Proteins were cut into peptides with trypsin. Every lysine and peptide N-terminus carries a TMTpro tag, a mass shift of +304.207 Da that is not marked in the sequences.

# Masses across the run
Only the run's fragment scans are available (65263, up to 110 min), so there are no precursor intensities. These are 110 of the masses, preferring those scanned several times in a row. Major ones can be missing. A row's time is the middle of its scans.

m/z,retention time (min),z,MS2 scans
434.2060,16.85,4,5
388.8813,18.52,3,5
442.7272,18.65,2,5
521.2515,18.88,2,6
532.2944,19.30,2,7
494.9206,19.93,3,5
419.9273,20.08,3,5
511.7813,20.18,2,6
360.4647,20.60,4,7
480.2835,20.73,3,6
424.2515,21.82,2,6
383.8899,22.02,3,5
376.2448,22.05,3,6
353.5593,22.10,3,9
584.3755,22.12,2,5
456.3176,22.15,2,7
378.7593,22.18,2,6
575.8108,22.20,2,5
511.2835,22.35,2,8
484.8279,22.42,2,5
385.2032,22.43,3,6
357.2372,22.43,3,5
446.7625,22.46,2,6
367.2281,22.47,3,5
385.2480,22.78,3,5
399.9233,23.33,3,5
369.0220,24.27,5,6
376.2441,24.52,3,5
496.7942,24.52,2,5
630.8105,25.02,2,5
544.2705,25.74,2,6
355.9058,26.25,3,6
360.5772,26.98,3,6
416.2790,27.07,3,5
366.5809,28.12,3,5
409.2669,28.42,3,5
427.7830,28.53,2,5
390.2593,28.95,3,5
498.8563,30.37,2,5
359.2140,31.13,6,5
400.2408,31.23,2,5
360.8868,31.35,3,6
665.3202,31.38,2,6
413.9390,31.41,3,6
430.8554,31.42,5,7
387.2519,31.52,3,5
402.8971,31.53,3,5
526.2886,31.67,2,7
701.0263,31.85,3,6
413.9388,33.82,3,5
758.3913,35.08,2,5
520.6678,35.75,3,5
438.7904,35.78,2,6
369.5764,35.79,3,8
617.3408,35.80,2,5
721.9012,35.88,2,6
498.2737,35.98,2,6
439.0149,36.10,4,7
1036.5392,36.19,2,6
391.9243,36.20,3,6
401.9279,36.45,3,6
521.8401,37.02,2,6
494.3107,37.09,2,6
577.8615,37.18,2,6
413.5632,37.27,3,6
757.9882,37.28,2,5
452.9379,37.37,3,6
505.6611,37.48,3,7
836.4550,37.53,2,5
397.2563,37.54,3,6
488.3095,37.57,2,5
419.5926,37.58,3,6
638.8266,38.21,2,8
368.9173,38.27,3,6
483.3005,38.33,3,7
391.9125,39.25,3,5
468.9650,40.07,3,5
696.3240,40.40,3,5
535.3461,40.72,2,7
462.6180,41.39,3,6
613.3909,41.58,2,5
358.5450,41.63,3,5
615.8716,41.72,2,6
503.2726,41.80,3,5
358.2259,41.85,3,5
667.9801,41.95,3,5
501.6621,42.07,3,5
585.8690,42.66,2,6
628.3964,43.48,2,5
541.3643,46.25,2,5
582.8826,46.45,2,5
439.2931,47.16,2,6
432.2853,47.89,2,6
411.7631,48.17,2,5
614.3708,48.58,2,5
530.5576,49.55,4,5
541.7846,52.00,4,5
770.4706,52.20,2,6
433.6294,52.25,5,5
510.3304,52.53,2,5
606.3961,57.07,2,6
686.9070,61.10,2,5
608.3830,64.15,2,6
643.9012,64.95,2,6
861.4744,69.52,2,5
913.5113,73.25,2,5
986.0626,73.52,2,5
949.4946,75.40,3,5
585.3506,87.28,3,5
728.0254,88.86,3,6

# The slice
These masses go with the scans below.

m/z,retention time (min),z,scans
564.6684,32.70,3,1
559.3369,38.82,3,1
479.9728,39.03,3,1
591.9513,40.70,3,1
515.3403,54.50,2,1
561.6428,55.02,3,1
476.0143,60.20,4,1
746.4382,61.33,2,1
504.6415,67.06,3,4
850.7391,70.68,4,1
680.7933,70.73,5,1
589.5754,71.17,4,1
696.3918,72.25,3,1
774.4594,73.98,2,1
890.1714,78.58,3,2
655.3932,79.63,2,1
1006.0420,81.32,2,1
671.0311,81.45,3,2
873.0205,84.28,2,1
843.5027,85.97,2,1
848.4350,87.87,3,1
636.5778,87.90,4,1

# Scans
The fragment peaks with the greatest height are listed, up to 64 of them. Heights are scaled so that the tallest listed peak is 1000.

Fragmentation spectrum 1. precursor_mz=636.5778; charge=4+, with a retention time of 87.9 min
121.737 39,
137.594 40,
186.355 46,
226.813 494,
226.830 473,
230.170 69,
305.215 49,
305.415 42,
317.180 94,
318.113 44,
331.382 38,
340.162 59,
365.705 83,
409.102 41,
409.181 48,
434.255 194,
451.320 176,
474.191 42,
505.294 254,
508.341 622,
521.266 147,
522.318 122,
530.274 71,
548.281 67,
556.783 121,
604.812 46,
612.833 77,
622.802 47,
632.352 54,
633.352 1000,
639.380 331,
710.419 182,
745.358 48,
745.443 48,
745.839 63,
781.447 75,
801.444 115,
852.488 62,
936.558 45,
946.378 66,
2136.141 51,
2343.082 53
What each peak is: 451.32 (y1), 508.34 (y2), 639.38 (y3), 710.42 (y4), 781.45 (y5), 852.49 (y6), 434.26 (b1), 505.29 (b2), 633.35 (b3), 801.44 (b5), 318.11 (int MDA), 340.16 (int PAGN), 305.22 (intact tag)
First choice: EAQPAGNSAMMDALAAAMGK [99%]

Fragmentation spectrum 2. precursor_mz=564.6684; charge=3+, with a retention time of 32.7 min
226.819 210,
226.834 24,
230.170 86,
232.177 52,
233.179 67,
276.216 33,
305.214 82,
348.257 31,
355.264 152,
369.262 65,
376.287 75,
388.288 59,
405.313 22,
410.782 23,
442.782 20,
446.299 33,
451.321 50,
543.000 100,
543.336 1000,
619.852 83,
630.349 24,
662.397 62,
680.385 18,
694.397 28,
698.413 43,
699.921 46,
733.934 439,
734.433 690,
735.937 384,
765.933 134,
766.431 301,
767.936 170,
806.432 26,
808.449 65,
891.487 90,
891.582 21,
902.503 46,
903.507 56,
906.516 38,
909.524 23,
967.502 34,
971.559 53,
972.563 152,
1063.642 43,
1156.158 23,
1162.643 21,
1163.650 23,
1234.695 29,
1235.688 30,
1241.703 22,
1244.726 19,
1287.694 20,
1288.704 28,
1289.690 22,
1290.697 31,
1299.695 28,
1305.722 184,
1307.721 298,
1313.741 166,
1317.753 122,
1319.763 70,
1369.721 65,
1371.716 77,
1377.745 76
What each peak is: 451.32 (y1), 680.39 (y3), 808.45 (y5), 369.26 (b1^2+), 442.78 (b2^2+), 891.49 (y6-64), 1063.64 (b5-64), 543.34 (prec-64^3+), 305.21 (intact tag)
First choice: KM(ox)AGDNK [90%]

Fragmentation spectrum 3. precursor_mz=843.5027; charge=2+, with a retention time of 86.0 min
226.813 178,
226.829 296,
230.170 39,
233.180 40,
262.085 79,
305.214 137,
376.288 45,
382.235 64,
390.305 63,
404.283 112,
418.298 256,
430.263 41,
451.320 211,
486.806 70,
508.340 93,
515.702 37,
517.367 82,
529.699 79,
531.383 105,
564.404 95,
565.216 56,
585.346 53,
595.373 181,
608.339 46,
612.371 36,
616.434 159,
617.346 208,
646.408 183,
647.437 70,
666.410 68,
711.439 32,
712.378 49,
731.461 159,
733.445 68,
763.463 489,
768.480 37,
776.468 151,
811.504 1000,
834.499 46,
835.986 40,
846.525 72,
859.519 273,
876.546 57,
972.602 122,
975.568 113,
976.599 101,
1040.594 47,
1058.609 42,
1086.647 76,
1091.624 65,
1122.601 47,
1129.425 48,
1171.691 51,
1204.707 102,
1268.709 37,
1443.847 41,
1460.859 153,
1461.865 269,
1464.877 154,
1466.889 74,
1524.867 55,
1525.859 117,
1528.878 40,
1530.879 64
What each peak is: 451.32 (y1), 564.40 (y2), 711.44 (y3), 1040.59 (y6), 1268.71 (y8), 418.30 (b1), 531.38 (b2), 646.41 (b3), 733.45 (b4), 846.53 (b5), 975.57 (b6), 1122.60 (b7), 647.44 (y3-64), 976.60 (y6-64), 1091.62 (y7-64), 1204.71 (y8-64), 1058.61 (b7-64), 1171.69 (b8-64), 390.31 (a1), 811.50 (prec-64^2+), 834.50 (prec-18^2+), 305.21 (intact tag)
First choice: IIDSLEM(ox)LK [99%]
Likely interfering peptide: VIVDQINM(ox)VDGFLPASGK, charge 3, m/z 843.14; its peaks: 508.34 (y2), 517.37 (b2), 595.37 (y3), 616.43 (b3), 666.41 (y4), 731.46 (b4), 763.46 (y5), 859.52 (b5), 876.55 (y6), 972.60 (b6), 1086.65 (b7)

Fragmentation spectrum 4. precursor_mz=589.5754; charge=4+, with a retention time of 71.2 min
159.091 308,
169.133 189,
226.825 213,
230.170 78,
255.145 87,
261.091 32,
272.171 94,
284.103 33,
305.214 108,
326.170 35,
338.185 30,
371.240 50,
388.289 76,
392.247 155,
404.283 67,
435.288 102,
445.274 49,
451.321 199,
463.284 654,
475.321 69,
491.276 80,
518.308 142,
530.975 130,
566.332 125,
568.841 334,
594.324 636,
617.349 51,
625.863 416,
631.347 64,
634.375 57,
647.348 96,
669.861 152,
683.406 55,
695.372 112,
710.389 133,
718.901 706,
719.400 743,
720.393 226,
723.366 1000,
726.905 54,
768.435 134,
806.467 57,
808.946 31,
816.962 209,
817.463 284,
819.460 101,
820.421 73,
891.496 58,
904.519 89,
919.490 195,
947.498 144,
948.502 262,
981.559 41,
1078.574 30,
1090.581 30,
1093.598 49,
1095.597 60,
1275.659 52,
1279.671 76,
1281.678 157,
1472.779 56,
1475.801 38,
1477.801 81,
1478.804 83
What each peak is: 272.17 (y2), 371.24 (y3), 518.31 (y4), 647.35 (y5), 568.84 (y7^2+), 625.86 (y8^2+), 718.90 (y9^2+), 768.44 (y10^2+), 816.96 (y11^2+), 392.25 (b1), 463.28 (b2), 594.32 (b3), 723.37 (b4), 820.42 (b5), 919.49 (b6), 255.15 (y2-17), 617.35 (y8-17^2+), 710.39 (y9-17^2+), 445.27 (b2-18), 435.29 (a2), 566.33 (a3), 695.37 (a4), 891.50 (a6), 261.09 (int ME), 326.17 (int EPV), 159.09 (imm(W)), 305.21 (intact tag), 719.40 (y9^2+ isotope), 817.46 (y11^2+ isotope)
First choice: SAMEPVWNGKEFVPR [99%]

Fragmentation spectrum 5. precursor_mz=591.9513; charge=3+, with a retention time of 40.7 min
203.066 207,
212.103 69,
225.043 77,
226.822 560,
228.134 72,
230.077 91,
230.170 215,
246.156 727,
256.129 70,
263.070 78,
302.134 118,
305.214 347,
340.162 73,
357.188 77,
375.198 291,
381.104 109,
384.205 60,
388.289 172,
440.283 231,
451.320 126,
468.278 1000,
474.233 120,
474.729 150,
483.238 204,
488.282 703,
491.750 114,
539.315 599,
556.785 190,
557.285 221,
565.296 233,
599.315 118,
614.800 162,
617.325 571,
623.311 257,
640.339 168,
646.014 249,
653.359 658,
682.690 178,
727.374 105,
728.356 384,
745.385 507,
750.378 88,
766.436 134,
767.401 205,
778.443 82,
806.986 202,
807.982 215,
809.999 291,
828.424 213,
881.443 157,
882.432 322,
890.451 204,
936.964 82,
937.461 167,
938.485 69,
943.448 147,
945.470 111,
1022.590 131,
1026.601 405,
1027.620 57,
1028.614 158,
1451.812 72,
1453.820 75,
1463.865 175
What each peak is: 246.16 (y2), 375.20 (y3), 488.28 (y4), 617.33 (y5), 745.39 (y6), 468.28 (b1), 539.32 (b2), 653.36 (b3), 767.40 (b4), 882.43 (b5), 357.19 (y3-18), 599.32 (y5-18), 727.37 (y6-18), 728.36 (y6-17), 828.42 (y7-64), 943.45 (y8-64), 750.38 (b4-17), 440.28 (a1), 230.08 (int ND), 263.07 (int DM(ox)), 305.21 (intact tag)
First choice: YANNDM(ox)QELEAR [99%]

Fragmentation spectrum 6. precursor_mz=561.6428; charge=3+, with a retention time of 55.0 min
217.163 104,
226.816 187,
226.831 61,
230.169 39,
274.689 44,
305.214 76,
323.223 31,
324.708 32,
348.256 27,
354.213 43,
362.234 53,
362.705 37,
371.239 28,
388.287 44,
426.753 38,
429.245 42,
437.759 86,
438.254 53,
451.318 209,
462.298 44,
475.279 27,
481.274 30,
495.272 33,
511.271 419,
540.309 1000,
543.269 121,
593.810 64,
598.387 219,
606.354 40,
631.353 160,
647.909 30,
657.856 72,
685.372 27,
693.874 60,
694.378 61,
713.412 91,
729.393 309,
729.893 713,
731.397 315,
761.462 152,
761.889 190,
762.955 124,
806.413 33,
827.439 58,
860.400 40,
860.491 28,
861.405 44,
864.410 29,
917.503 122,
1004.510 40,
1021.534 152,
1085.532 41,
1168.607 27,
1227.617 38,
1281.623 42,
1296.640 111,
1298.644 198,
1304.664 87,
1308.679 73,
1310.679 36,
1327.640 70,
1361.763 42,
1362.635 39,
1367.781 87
What each peak is: 451.32 (y1), 598.39 (y2), 713.41 (y3), 917.50 (y5), 1085.53 (b7), 543.27 (b7^2+), 806.41 (b5-17), 1021.53 (b7-64), 1168.61 (b8-64), 540.31 (prec-64^3+), 305.21 (intact tag)
First choice: RGM(ox)TGFDFK [90%]

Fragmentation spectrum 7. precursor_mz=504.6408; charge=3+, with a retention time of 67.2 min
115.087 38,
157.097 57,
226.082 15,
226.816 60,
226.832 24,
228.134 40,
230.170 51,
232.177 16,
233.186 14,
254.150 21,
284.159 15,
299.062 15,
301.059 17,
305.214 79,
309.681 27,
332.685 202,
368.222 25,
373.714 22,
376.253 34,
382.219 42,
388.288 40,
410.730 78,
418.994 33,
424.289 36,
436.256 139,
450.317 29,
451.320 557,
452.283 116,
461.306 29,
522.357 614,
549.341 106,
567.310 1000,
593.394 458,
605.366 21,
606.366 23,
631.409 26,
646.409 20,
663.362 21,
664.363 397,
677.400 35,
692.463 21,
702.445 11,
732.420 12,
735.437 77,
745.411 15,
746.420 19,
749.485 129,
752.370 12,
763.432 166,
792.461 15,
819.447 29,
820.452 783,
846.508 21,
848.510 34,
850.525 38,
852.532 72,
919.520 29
What each peak is: 451.32 (y1), 522.36 (y2), 593.39 (y3), 692.46 (y4), 749.49 (y5), 452.28 (b1), 567.31 (b2), 664.36 (b3), 763.43 (b4), 820.45 (b5), 919.52 (b6), 424.29 (a1), 735.44 (a4), 792.46 (a5), 157.10 (int VG), 228.13 (int GVA), 254.15 (int PVG), 305.21 (intact tag)
First choice: FDPVGVAAK [99%]

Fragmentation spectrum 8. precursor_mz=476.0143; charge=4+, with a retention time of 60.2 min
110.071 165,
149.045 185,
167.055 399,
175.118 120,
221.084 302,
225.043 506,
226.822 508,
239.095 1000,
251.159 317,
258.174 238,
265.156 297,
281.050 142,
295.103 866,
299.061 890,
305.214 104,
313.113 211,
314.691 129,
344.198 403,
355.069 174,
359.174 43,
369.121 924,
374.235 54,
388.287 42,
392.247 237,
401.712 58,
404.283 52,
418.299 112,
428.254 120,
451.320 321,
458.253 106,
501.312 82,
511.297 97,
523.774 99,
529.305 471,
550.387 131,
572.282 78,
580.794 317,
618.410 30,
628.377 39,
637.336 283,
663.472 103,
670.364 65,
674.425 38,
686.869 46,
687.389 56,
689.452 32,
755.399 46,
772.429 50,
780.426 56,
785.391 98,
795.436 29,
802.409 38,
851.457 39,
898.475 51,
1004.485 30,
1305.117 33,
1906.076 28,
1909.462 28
What each peak is: 175.12 (y1), 258.17 (y4^2+), 687.39 (y6), 344.20 (y6^2+), 802.41 (y7), 401.71 (y7^2+), 458.25 (y8^2+), 523.77 (y9^2+), 580.79 (y10^2+), 637.34 (y11^2+), 686.87 (y12^2+), 755.40 (y13^2+), 392.25 (b1), 529.31 (b2), 265.16 (b2^2+), 628.38 (b3), 314.69 (b3^2+), 428.25 (b5^2+), 670.36 (y6-17), 785.39 (y7-17), 898.48 (y8-17), 572.28 (y10-17^2+), 511.30 (b2-18), 501.31 (a2), 359.17 (int INM), 110.07 (imm(H)), 305.21 (intact tag)
First choice: SHVINMLDGDALRR [99%]

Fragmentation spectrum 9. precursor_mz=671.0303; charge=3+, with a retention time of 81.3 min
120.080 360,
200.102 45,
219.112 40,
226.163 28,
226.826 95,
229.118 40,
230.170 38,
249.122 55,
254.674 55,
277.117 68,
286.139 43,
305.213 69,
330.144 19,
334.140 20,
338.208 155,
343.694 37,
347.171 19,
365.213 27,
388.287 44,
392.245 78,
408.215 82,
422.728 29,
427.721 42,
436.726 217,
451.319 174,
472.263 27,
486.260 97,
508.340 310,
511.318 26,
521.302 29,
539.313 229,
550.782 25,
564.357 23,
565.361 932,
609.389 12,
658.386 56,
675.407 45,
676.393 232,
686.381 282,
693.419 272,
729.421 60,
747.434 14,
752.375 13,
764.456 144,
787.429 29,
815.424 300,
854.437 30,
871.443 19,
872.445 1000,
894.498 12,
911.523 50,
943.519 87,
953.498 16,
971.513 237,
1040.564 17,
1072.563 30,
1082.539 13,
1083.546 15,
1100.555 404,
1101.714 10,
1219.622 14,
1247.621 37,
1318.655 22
What each peak is: 451.32 (y1), 226.16 (y1^2+), 508.34 (y2), 254.67 (y2^2+), 565.36 (y3), 693.42 (y4), 764.46 (y5), 911.52 (y6), 1040.56 (y7), 392.25 (b1), 539.31 (b2), 686.38 (b3), 815.42 (b4), 872.45 (b5), 971.51 (b6), 1100.56 (b7), 1247.62 (b8), 1318.66 (b9), 675.41 (y4-18), 676.39 (y4-17), 747.43 (y5-17), 894.50 (y6-17), 521.30 (b2-18), 854.44 (b5-18), 953.50 (b6-18), 1082.54 (b7-18), 511.32 (a2), 658.39 (a3), 787.43 (a4), 943.52 (a6), 1072.56 (a7), 1219.62 (a8), 200.10 (int AQ), 219.11 (int FA), 229.12 (int VE), 249.12 (int FE-28), 277.12 (int FE), 286.14 (int EGV), 334.14 (int FEG), 347.17 (int FAQ), 120.08 (imm(F)), 305.21 (intact tag), 1083.55 (b7-18 isotope)
First choice: SFFEGVEFAQGGK [99%]

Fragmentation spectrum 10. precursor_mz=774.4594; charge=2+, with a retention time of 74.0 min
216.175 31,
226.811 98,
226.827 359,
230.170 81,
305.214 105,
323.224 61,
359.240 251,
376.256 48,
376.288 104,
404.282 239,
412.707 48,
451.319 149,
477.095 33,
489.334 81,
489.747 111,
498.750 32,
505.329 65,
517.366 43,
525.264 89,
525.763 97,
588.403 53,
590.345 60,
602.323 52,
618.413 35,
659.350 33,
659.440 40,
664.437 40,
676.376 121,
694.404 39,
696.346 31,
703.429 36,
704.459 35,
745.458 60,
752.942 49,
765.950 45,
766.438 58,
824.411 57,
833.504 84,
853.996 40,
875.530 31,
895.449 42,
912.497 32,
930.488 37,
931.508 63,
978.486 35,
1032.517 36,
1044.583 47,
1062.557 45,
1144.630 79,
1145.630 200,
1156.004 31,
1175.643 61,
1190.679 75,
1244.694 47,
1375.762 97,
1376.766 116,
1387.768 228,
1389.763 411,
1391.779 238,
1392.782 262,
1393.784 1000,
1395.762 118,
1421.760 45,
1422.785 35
What each peak is: 359.24 (y3), 602.32 (y6), 1144.63 (y11), 404.28 (b1), 505.33 (b2), 618.41 (b3), 833.50 (b5), 376.29 (a1), 305.21 (intact tag)
First choice: VTLTNLGADIAR [98%]

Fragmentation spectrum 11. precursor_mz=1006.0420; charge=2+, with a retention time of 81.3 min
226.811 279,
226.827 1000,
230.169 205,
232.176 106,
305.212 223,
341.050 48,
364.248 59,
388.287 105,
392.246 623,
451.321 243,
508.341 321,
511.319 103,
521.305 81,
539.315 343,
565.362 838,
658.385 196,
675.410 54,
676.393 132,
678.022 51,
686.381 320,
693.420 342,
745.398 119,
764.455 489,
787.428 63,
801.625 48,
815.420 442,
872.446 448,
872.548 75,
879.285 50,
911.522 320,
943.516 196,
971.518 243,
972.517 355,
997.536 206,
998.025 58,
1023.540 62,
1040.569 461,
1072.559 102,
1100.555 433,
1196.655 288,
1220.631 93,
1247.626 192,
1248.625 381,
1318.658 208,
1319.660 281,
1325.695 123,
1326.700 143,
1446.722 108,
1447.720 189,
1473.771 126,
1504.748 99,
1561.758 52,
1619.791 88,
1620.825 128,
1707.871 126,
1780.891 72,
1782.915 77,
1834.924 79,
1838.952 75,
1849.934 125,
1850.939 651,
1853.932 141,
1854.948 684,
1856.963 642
Same neutral mass as scan 9, in a different charge state and at about the same time. Shared peaks include that scan's b9, y1, y2, y3, y4, y5, y6 and y7.
What each peak is: 451.32 (y1), 508.34 (y2), 565.36 (y3), 693.42 (y4), 764.46 (y5), 911.52 (y6), 1040.57 (y7), 1196.66 (y9), 1325.70 (y10), 392.25 (b1), 539.32 (b2), 686.38 (b3), 815.42 (b4), 872.45 (b5), 971.52 (b6), 1100.56 (b7), 1247.63 (b8), 1318.66 (b9), 1446.72 (b10), 675.41 (y4-18), 676.39 (y4-17), 1023.54 (y7-17), 521.31 (b2-18), 364.25 (a1), 511.32 (a2), 658.39 (a3), 787.43 (a4), 943.52 (a6), 1072.56 (a7), 997.54 (prec-17^2+), 305.21 (intact tag), 1319.66 (b9 isotope), 1326.70 (y10 isotope), 1447.72 (b10 isotope)
First choice: SFFEGVEFAQGGK [99%]

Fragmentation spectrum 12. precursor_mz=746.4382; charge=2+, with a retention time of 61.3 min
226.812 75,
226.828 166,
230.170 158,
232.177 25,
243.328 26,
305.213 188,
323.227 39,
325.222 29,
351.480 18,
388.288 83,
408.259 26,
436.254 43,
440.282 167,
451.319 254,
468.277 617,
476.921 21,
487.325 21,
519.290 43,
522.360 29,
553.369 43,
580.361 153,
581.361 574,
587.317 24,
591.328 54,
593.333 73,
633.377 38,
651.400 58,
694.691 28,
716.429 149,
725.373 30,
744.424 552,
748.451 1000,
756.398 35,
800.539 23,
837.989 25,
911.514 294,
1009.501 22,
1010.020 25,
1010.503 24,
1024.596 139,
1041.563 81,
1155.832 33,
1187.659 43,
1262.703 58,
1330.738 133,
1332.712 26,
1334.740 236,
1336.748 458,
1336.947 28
What each peak is: 451.32 (y1), 580.36 (y2), 651.40 (y3), 748.45 (y4), 911.51 (y5), 1024.60 (y6), 468.28 (b1), 581.36 (b2), 744.42 (b3), 1041.56 (b6), 440.28 (a1), 553.37 (a2), 716.43 (a3), 305.21 (intact tag)
First choice: YLYPAEK [99%]

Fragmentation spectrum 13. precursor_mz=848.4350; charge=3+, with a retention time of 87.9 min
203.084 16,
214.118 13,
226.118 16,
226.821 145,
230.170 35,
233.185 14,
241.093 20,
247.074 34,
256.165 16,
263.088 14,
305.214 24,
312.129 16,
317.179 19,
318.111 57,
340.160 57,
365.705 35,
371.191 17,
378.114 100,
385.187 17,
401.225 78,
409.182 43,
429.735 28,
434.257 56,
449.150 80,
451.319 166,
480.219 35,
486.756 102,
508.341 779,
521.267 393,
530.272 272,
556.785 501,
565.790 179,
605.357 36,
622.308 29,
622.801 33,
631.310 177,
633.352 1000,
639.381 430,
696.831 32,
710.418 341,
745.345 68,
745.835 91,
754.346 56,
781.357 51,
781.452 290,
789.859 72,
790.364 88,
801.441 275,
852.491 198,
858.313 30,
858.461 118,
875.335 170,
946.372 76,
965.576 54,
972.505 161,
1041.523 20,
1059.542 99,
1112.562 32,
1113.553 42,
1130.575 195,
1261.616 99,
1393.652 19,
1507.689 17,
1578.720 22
The same neutral mass as scan 1, at another charge and at about the same time. Shared peaks include scan 1's b3, b5, y1, y2, y3, y4, y5 and y6.
What each peak is: 451.32 (y1), 508.34 (y2), 639.38 (y3), 710.42 (y4), 781.45 (y5), 852.49 (y6), 965.58 (y7), 434.26 (b1), 633.35 (b3), 801.44 (b5), 858.46 (b6), 972.51 (b7), 1059.54 (b8), 1130.58 (b9), 1261.62 (b10), 1507.69 (b12), 1578.72 (b13), 1041.52 (b8-18), 1112.56 (b9-18), 1113.55 (b9-17), 605.36 (a3), 203.08 (int AM), 214.12 (int AAA), 226.12 (int QP), 247.07 (int MD), 256.17 (int ALA), 263.09 (int MM), 318.11 (int MDA), 340.16 (int PAGN), 371.19 (int DALA), 378.11 (int MMD), 449.15 (int AMMD), 305.21 (intact tag)
First choice: EAQPAGNSAMMDALAAAMGK [99%]

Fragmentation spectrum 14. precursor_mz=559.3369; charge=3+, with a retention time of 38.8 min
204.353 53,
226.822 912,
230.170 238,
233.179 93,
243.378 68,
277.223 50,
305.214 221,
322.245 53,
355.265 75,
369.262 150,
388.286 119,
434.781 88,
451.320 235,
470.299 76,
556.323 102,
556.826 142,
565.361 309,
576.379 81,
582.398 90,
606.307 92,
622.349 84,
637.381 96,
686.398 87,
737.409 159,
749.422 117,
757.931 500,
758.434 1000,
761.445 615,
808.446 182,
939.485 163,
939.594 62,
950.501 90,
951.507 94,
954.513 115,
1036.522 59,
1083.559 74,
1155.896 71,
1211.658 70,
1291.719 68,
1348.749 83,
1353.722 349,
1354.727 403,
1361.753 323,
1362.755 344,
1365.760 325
Relative to scan 2, this peptide measures about 15.99 Da lighter. The peaks in common include scan 2's b1^2+, y1 and y5. Moved by the same mass, divided by the ion's charge: scan 2's b2^2+ to 434.78.
What each peak is: 451.32 (y1), 565.36 (y2), 737.41 (y4), 808.45 (y5), 939.49 (y6), 369.26 (b1^2+), 434.78 (b2^2+), 939.59 (b3), 470.30 (b3^2+), 556.32 (b5^2+), 305.21 (intact tag), 556.83 (b5^2+ isotope)
First choice: KMAGDNK [99%]

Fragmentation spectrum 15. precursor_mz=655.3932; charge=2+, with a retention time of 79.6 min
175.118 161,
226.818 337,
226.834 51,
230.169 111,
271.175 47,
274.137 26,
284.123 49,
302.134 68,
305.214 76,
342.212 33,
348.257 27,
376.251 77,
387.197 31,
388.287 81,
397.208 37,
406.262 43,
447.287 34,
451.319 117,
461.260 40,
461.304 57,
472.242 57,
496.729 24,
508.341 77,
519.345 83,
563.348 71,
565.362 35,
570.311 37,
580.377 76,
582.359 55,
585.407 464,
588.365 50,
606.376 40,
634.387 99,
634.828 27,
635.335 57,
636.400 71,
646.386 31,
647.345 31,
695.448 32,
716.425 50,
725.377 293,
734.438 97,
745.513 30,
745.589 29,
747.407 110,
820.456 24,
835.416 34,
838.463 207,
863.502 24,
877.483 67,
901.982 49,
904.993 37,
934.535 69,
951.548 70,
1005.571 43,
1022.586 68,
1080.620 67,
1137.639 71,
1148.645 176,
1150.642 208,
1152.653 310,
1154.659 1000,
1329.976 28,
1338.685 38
What each peak is: 175.12 (y1), 585.41 (y5), 863.50 (y7), 934.54 (y8), 376.25 (b1), 447.29 (b2), 725.38 (b4), 838.46 (b5), 951.55 (b6), 1022.59 (b7), 271.18 (y2-17), 342.21 (y3-17), 820.46 (b5-18), 348.26 (a1), 582.36 (a3), 646.39 (prec-18^2+), 305.21 (intact tag)
First choice: AAYDLLALR [99%]
Likely interfering peptide: TISQLYDPEKGMFLPDR, charge 4, m/z 655.36; its peaks: 387.20 (y3), 519.35 (b2), 606.38 (b3), 734.44 (b4), 835.42 (y7)

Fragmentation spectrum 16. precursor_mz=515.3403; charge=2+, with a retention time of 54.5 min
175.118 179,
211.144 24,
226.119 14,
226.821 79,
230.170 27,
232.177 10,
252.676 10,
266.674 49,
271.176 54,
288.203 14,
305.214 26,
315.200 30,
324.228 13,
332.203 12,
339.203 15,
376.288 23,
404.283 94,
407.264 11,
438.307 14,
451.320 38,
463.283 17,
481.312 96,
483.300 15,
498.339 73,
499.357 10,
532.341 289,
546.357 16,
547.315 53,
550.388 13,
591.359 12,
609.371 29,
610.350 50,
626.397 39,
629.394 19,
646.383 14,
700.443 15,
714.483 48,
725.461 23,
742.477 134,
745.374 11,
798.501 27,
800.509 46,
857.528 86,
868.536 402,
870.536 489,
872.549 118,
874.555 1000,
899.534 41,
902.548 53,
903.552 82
What each peak is: 175.12 (y1), 288.20 (y2), 498.34 (y4), 626.40 (y6), 404.28 (b1), 532.34 (b3), 629.39 (b4), 742.48 (b5), 271.18 (y2-17), 481.31 (y4-17), 609.37 (y6-17), 376.29 (a1), 714.48 (a5), 226.12 (int AGP), 324.23 (int PLL), 339.20 (int AGPL), 305.21 (intact tag)
First choice: VAGPLLR [98%]

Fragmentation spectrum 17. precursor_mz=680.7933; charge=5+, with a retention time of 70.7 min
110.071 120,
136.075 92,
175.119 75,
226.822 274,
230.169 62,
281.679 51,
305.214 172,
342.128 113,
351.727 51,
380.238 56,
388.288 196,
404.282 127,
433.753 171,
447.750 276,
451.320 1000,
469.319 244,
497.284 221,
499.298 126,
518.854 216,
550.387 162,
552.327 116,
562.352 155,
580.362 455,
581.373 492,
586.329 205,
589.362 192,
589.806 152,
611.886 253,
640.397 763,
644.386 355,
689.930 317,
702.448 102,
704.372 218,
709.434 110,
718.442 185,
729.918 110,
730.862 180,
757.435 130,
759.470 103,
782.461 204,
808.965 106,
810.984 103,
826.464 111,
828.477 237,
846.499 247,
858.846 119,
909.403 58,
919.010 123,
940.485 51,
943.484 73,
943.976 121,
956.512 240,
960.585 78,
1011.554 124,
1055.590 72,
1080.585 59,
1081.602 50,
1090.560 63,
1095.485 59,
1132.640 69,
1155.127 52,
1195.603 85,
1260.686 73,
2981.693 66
What each peak is: 175.12 (y1), 499.30 (y4), 586.33 (y5), 956.51 (y8), 1055.59 (y9), 808.97 (y11^2+), 919.01 (y13^2+), 1011.55 (y15^2+), 469.32 (b3^2+), 518.85 (b4^2+), 611.89 (b6^2+), 640.40 (b7^2+), 689.93 (b8^2+), 718.44 (b9^2+), 810.98 (b11^2+), 1080.59 (y17-18^2+), 709.43 (b9-18^2+), 2981.69 (b20-17), 136.08 (imm(Y)), 305.21 (intact tag)
First choice: KTVVADGVGQGYKEVQEISPNLR [99%]

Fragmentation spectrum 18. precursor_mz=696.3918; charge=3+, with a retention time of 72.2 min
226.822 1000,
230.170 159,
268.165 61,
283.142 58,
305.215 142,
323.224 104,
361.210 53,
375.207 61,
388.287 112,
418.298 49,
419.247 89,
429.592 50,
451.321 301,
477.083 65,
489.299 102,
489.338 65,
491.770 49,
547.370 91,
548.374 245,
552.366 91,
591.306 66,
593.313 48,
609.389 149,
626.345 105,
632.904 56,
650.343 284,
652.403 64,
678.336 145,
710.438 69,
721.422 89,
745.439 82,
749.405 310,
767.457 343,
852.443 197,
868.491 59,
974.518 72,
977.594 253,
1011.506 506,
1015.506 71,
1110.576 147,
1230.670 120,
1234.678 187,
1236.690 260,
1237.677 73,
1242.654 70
What each peak is: 451.32 (y1), 552.37 (y2), 609.39 (y3), 710.44 (y4), 767.46 (y5), 977.59 (y7), 489.30 (y7^2+), 593.31 (b3), 650.34 (b4), 749.41 (b5), 1011.51 (b7), 1110.58 (b8), 268.17 (int PIG), 305.22 (intact tag)
First choice: NSSGVFDVPIGTGTK [99%]

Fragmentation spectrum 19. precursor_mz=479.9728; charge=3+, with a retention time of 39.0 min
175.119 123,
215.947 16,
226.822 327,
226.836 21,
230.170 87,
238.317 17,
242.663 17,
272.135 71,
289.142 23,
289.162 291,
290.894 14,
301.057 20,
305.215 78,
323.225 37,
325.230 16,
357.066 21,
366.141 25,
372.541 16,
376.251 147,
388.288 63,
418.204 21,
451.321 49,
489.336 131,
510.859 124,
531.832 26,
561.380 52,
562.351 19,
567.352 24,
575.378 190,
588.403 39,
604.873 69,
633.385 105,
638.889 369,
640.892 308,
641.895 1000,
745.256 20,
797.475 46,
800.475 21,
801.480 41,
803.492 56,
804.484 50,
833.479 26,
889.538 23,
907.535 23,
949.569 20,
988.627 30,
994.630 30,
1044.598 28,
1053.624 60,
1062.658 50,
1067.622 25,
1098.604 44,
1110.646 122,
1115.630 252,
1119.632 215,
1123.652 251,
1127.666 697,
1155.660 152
What each peak is: 175.12 (y1), 289.16 (y2), 418.20 (y3), 949.57 (y5), 1062.66 (y6), 531.83 (y6^2+), 376.25 (b1), 489.34 (b2), 588.40 (b3), 510.86 (b4^2+), 575.38 (b5^2+), 272.14 (y2-17), 833.48 (y4-17), 305.22 (intact tag)
First choice: AIVKENR [99%]

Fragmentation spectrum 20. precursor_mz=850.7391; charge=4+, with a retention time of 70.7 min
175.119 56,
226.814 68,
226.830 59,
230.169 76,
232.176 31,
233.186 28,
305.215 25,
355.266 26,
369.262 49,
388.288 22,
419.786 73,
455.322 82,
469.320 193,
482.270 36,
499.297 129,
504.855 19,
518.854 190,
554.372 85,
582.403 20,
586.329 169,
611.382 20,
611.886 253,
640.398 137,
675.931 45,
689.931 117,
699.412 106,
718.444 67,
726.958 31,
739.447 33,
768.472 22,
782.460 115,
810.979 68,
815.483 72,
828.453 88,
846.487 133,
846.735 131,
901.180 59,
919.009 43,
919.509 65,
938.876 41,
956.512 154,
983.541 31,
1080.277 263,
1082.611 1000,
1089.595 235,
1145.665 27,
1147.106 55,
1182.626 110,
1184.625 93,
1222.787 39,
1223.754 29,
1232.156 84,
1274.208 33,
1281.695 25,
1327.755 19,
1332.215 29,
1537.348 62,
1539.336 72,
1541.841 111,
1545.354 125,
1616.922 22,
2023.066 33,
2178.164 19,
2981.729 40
The same neutral mass as scan 17, in a different charge state and at about the same time. The peaks in common include scan 17's b8^2+, b9^2+, b11^2+, y1, y4, y5, y8 and y13^2+.
What each peak is: 175.12 (y1), 499.30 (y4), 586.33 (y5), 699.41 (y6), 828.45 (y7), 956.51 (y8), 1184.63 (y10), 1616.92 (y11), 919.01 (y13^2+), 2178.16 (y17), 1089.60 (y17^2+), 1147.11 (y18^2+), 1182.63 (y19^2+), 1232.16 (y20^2+), 1281.70 (y21^2+), 1332.22 (y22^2+), 369.26 (b1^2+), 419.79 (b2^2+), 469.32 (b3^2+), 518.85 (b4^2+), 554.37 (b5^2+), 611.89 (b6^2+), 640.40 (b7^2+), 689.93 (b8^2+), 718.44 (b9^2+), 782.46 (b10^2+), 810.98 (b11^2+), 739.45 (b13^3+), 815.48 (b15^3+), 901.18 (b17^3+), 938.88 (b18^3+), 482.27 (y4-17), 846.49 (prec-17^4+), 305.22 (intact tag), 846.74 (prec-17^4+ isotope), 919.51 (y13^2+ isotope)
First choice: KTVVADGVGQGYKEVQEISPNLR [99%]

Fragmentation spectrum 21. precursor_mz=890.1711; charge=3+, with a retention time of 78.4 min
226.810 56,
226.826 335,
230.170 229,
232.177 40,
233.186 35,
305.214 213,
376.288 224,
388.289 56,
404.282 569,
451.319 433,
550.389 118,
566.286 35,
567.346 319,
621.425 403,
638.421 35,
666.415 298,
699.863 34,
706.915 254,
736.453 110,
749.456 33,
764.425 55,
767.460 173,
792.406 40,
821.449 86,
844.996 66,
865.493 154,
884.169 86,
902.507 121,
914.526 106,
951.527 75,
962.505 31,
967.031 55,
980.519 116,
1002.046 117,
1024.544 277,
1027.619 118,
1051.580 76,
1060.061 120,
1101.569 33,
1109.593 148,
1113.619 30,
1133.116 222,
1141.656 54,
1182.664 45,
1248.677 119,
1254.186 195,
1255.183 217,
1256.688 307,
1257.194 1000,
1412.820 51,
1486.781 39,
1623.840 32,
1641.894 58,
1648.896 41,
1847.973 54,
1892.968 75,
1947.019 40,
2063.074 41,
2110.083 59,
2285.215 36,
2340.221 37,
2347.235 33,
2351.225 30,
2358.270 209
What each peak is: 451.32 (y1), 550.39 (y2), 621.43 (y3), 736.45 (y4), 865.49 (y5), 980.52 (y6), 1412.82 (y7), 706.92 (y7^2+), 764.43 (y8^2+), 1641.89 (y9), 821.45 (y9^2+), 951.53 (y11^2+), 1002.05 (y12^2+), 1051.58 (y13^2+), 1133.12 (y14^2+), 404.28 (b1), 567.35 (b2), 666.42 (b3), 767.46 (b4), 914.53 (b5), 1027.62 (b6), 1141.66 (b7), 1256.69 (b8), 845.00 (b9^2+), 902.51 (b10^2+), 967.03 (b11^2+), 1024.54 (b12^2+), 1060.06 (b13^2+), 1109.59 (b14^2+), 962.51 (y6-18), 749.46 (b4-18), 376.29 (a1), 638.42 (a3), 884.17 (prec-18^3+), 792.41 (int DKDE), 305.21 (intact tag)
First choice: VYVTFLNDKDEDAVK [99%]

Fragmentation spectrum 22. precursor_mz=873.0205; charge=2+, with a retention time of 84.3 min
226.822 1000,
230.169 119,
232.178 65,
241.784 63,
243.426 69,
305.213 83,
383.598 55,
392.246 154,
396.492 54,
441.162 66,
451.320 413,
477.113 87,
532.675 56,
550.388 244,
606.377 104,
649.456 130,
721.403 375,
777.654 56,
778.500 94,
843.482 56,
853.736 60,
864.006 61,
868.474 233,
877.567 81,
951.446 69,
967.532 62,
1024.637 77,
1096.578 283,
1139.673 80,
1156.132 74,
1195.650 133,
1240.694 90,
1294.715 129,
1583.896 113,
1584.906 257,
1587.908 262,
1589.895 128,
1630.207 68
What each peak is: 451.32 (y1), 550.39 (y2), 649.46 (y3), 778.50 (y4), 877.57 (y5), 1024.64 (y6), 1139.67 (y7), 1240.69 (y8), 392.25 (b1), 606.38 (b3), 721.40 (b4), 868.47 (b5), 967.53 (b6), 1096.58 (b7), 1195.65 (b8), 1294.72 (b9), 864.01 (prec-18^2+), 305.21 (intact tag)
First choice: SITDFVEVVK [99%]

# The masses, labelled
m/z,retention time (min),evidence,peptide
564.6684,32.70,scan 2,KM(ox)AGDNK
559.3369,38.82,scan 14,KMAGDNK
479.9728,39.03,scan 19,AIVKENR
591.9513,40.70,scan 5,YANNDM(ox)QELEAR
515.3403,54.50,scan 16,VAGPLLR
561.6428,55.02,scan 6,RGM(ox)TGFDFK
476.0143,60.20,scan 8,SHVINMLDGDALRR
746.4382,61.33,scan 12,YLYPAEK
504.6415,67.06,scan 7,FDPVGVAAK
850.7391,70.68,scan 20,KTVVADGVGQGYKEVQEISPNLR
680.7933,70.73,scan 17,KTVVADGVGQGYKEVQEISPNLR
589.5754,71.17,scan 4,SAMEPVWNGKEFVPR
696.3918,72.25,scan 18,NSSGVFDVPIGTGTK
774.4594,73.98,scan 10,VTLTNLGADIAR
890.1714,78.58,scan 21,VYVTFLNDKDEDAVK
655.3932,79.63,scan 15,AAYDLLALR
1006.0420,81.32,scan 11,SFFEGVEFAQGGK
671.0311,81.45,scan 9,SFFEGVEFAQGGK
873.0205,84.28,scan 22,SITDFVEVVK
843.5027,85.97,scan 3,IIDSLEM(ox)LK
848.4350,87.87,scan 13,EAQPAGNSAMMDALAAAMGK
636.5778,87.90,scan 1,EAQPAGNSAMMDALAAAMGK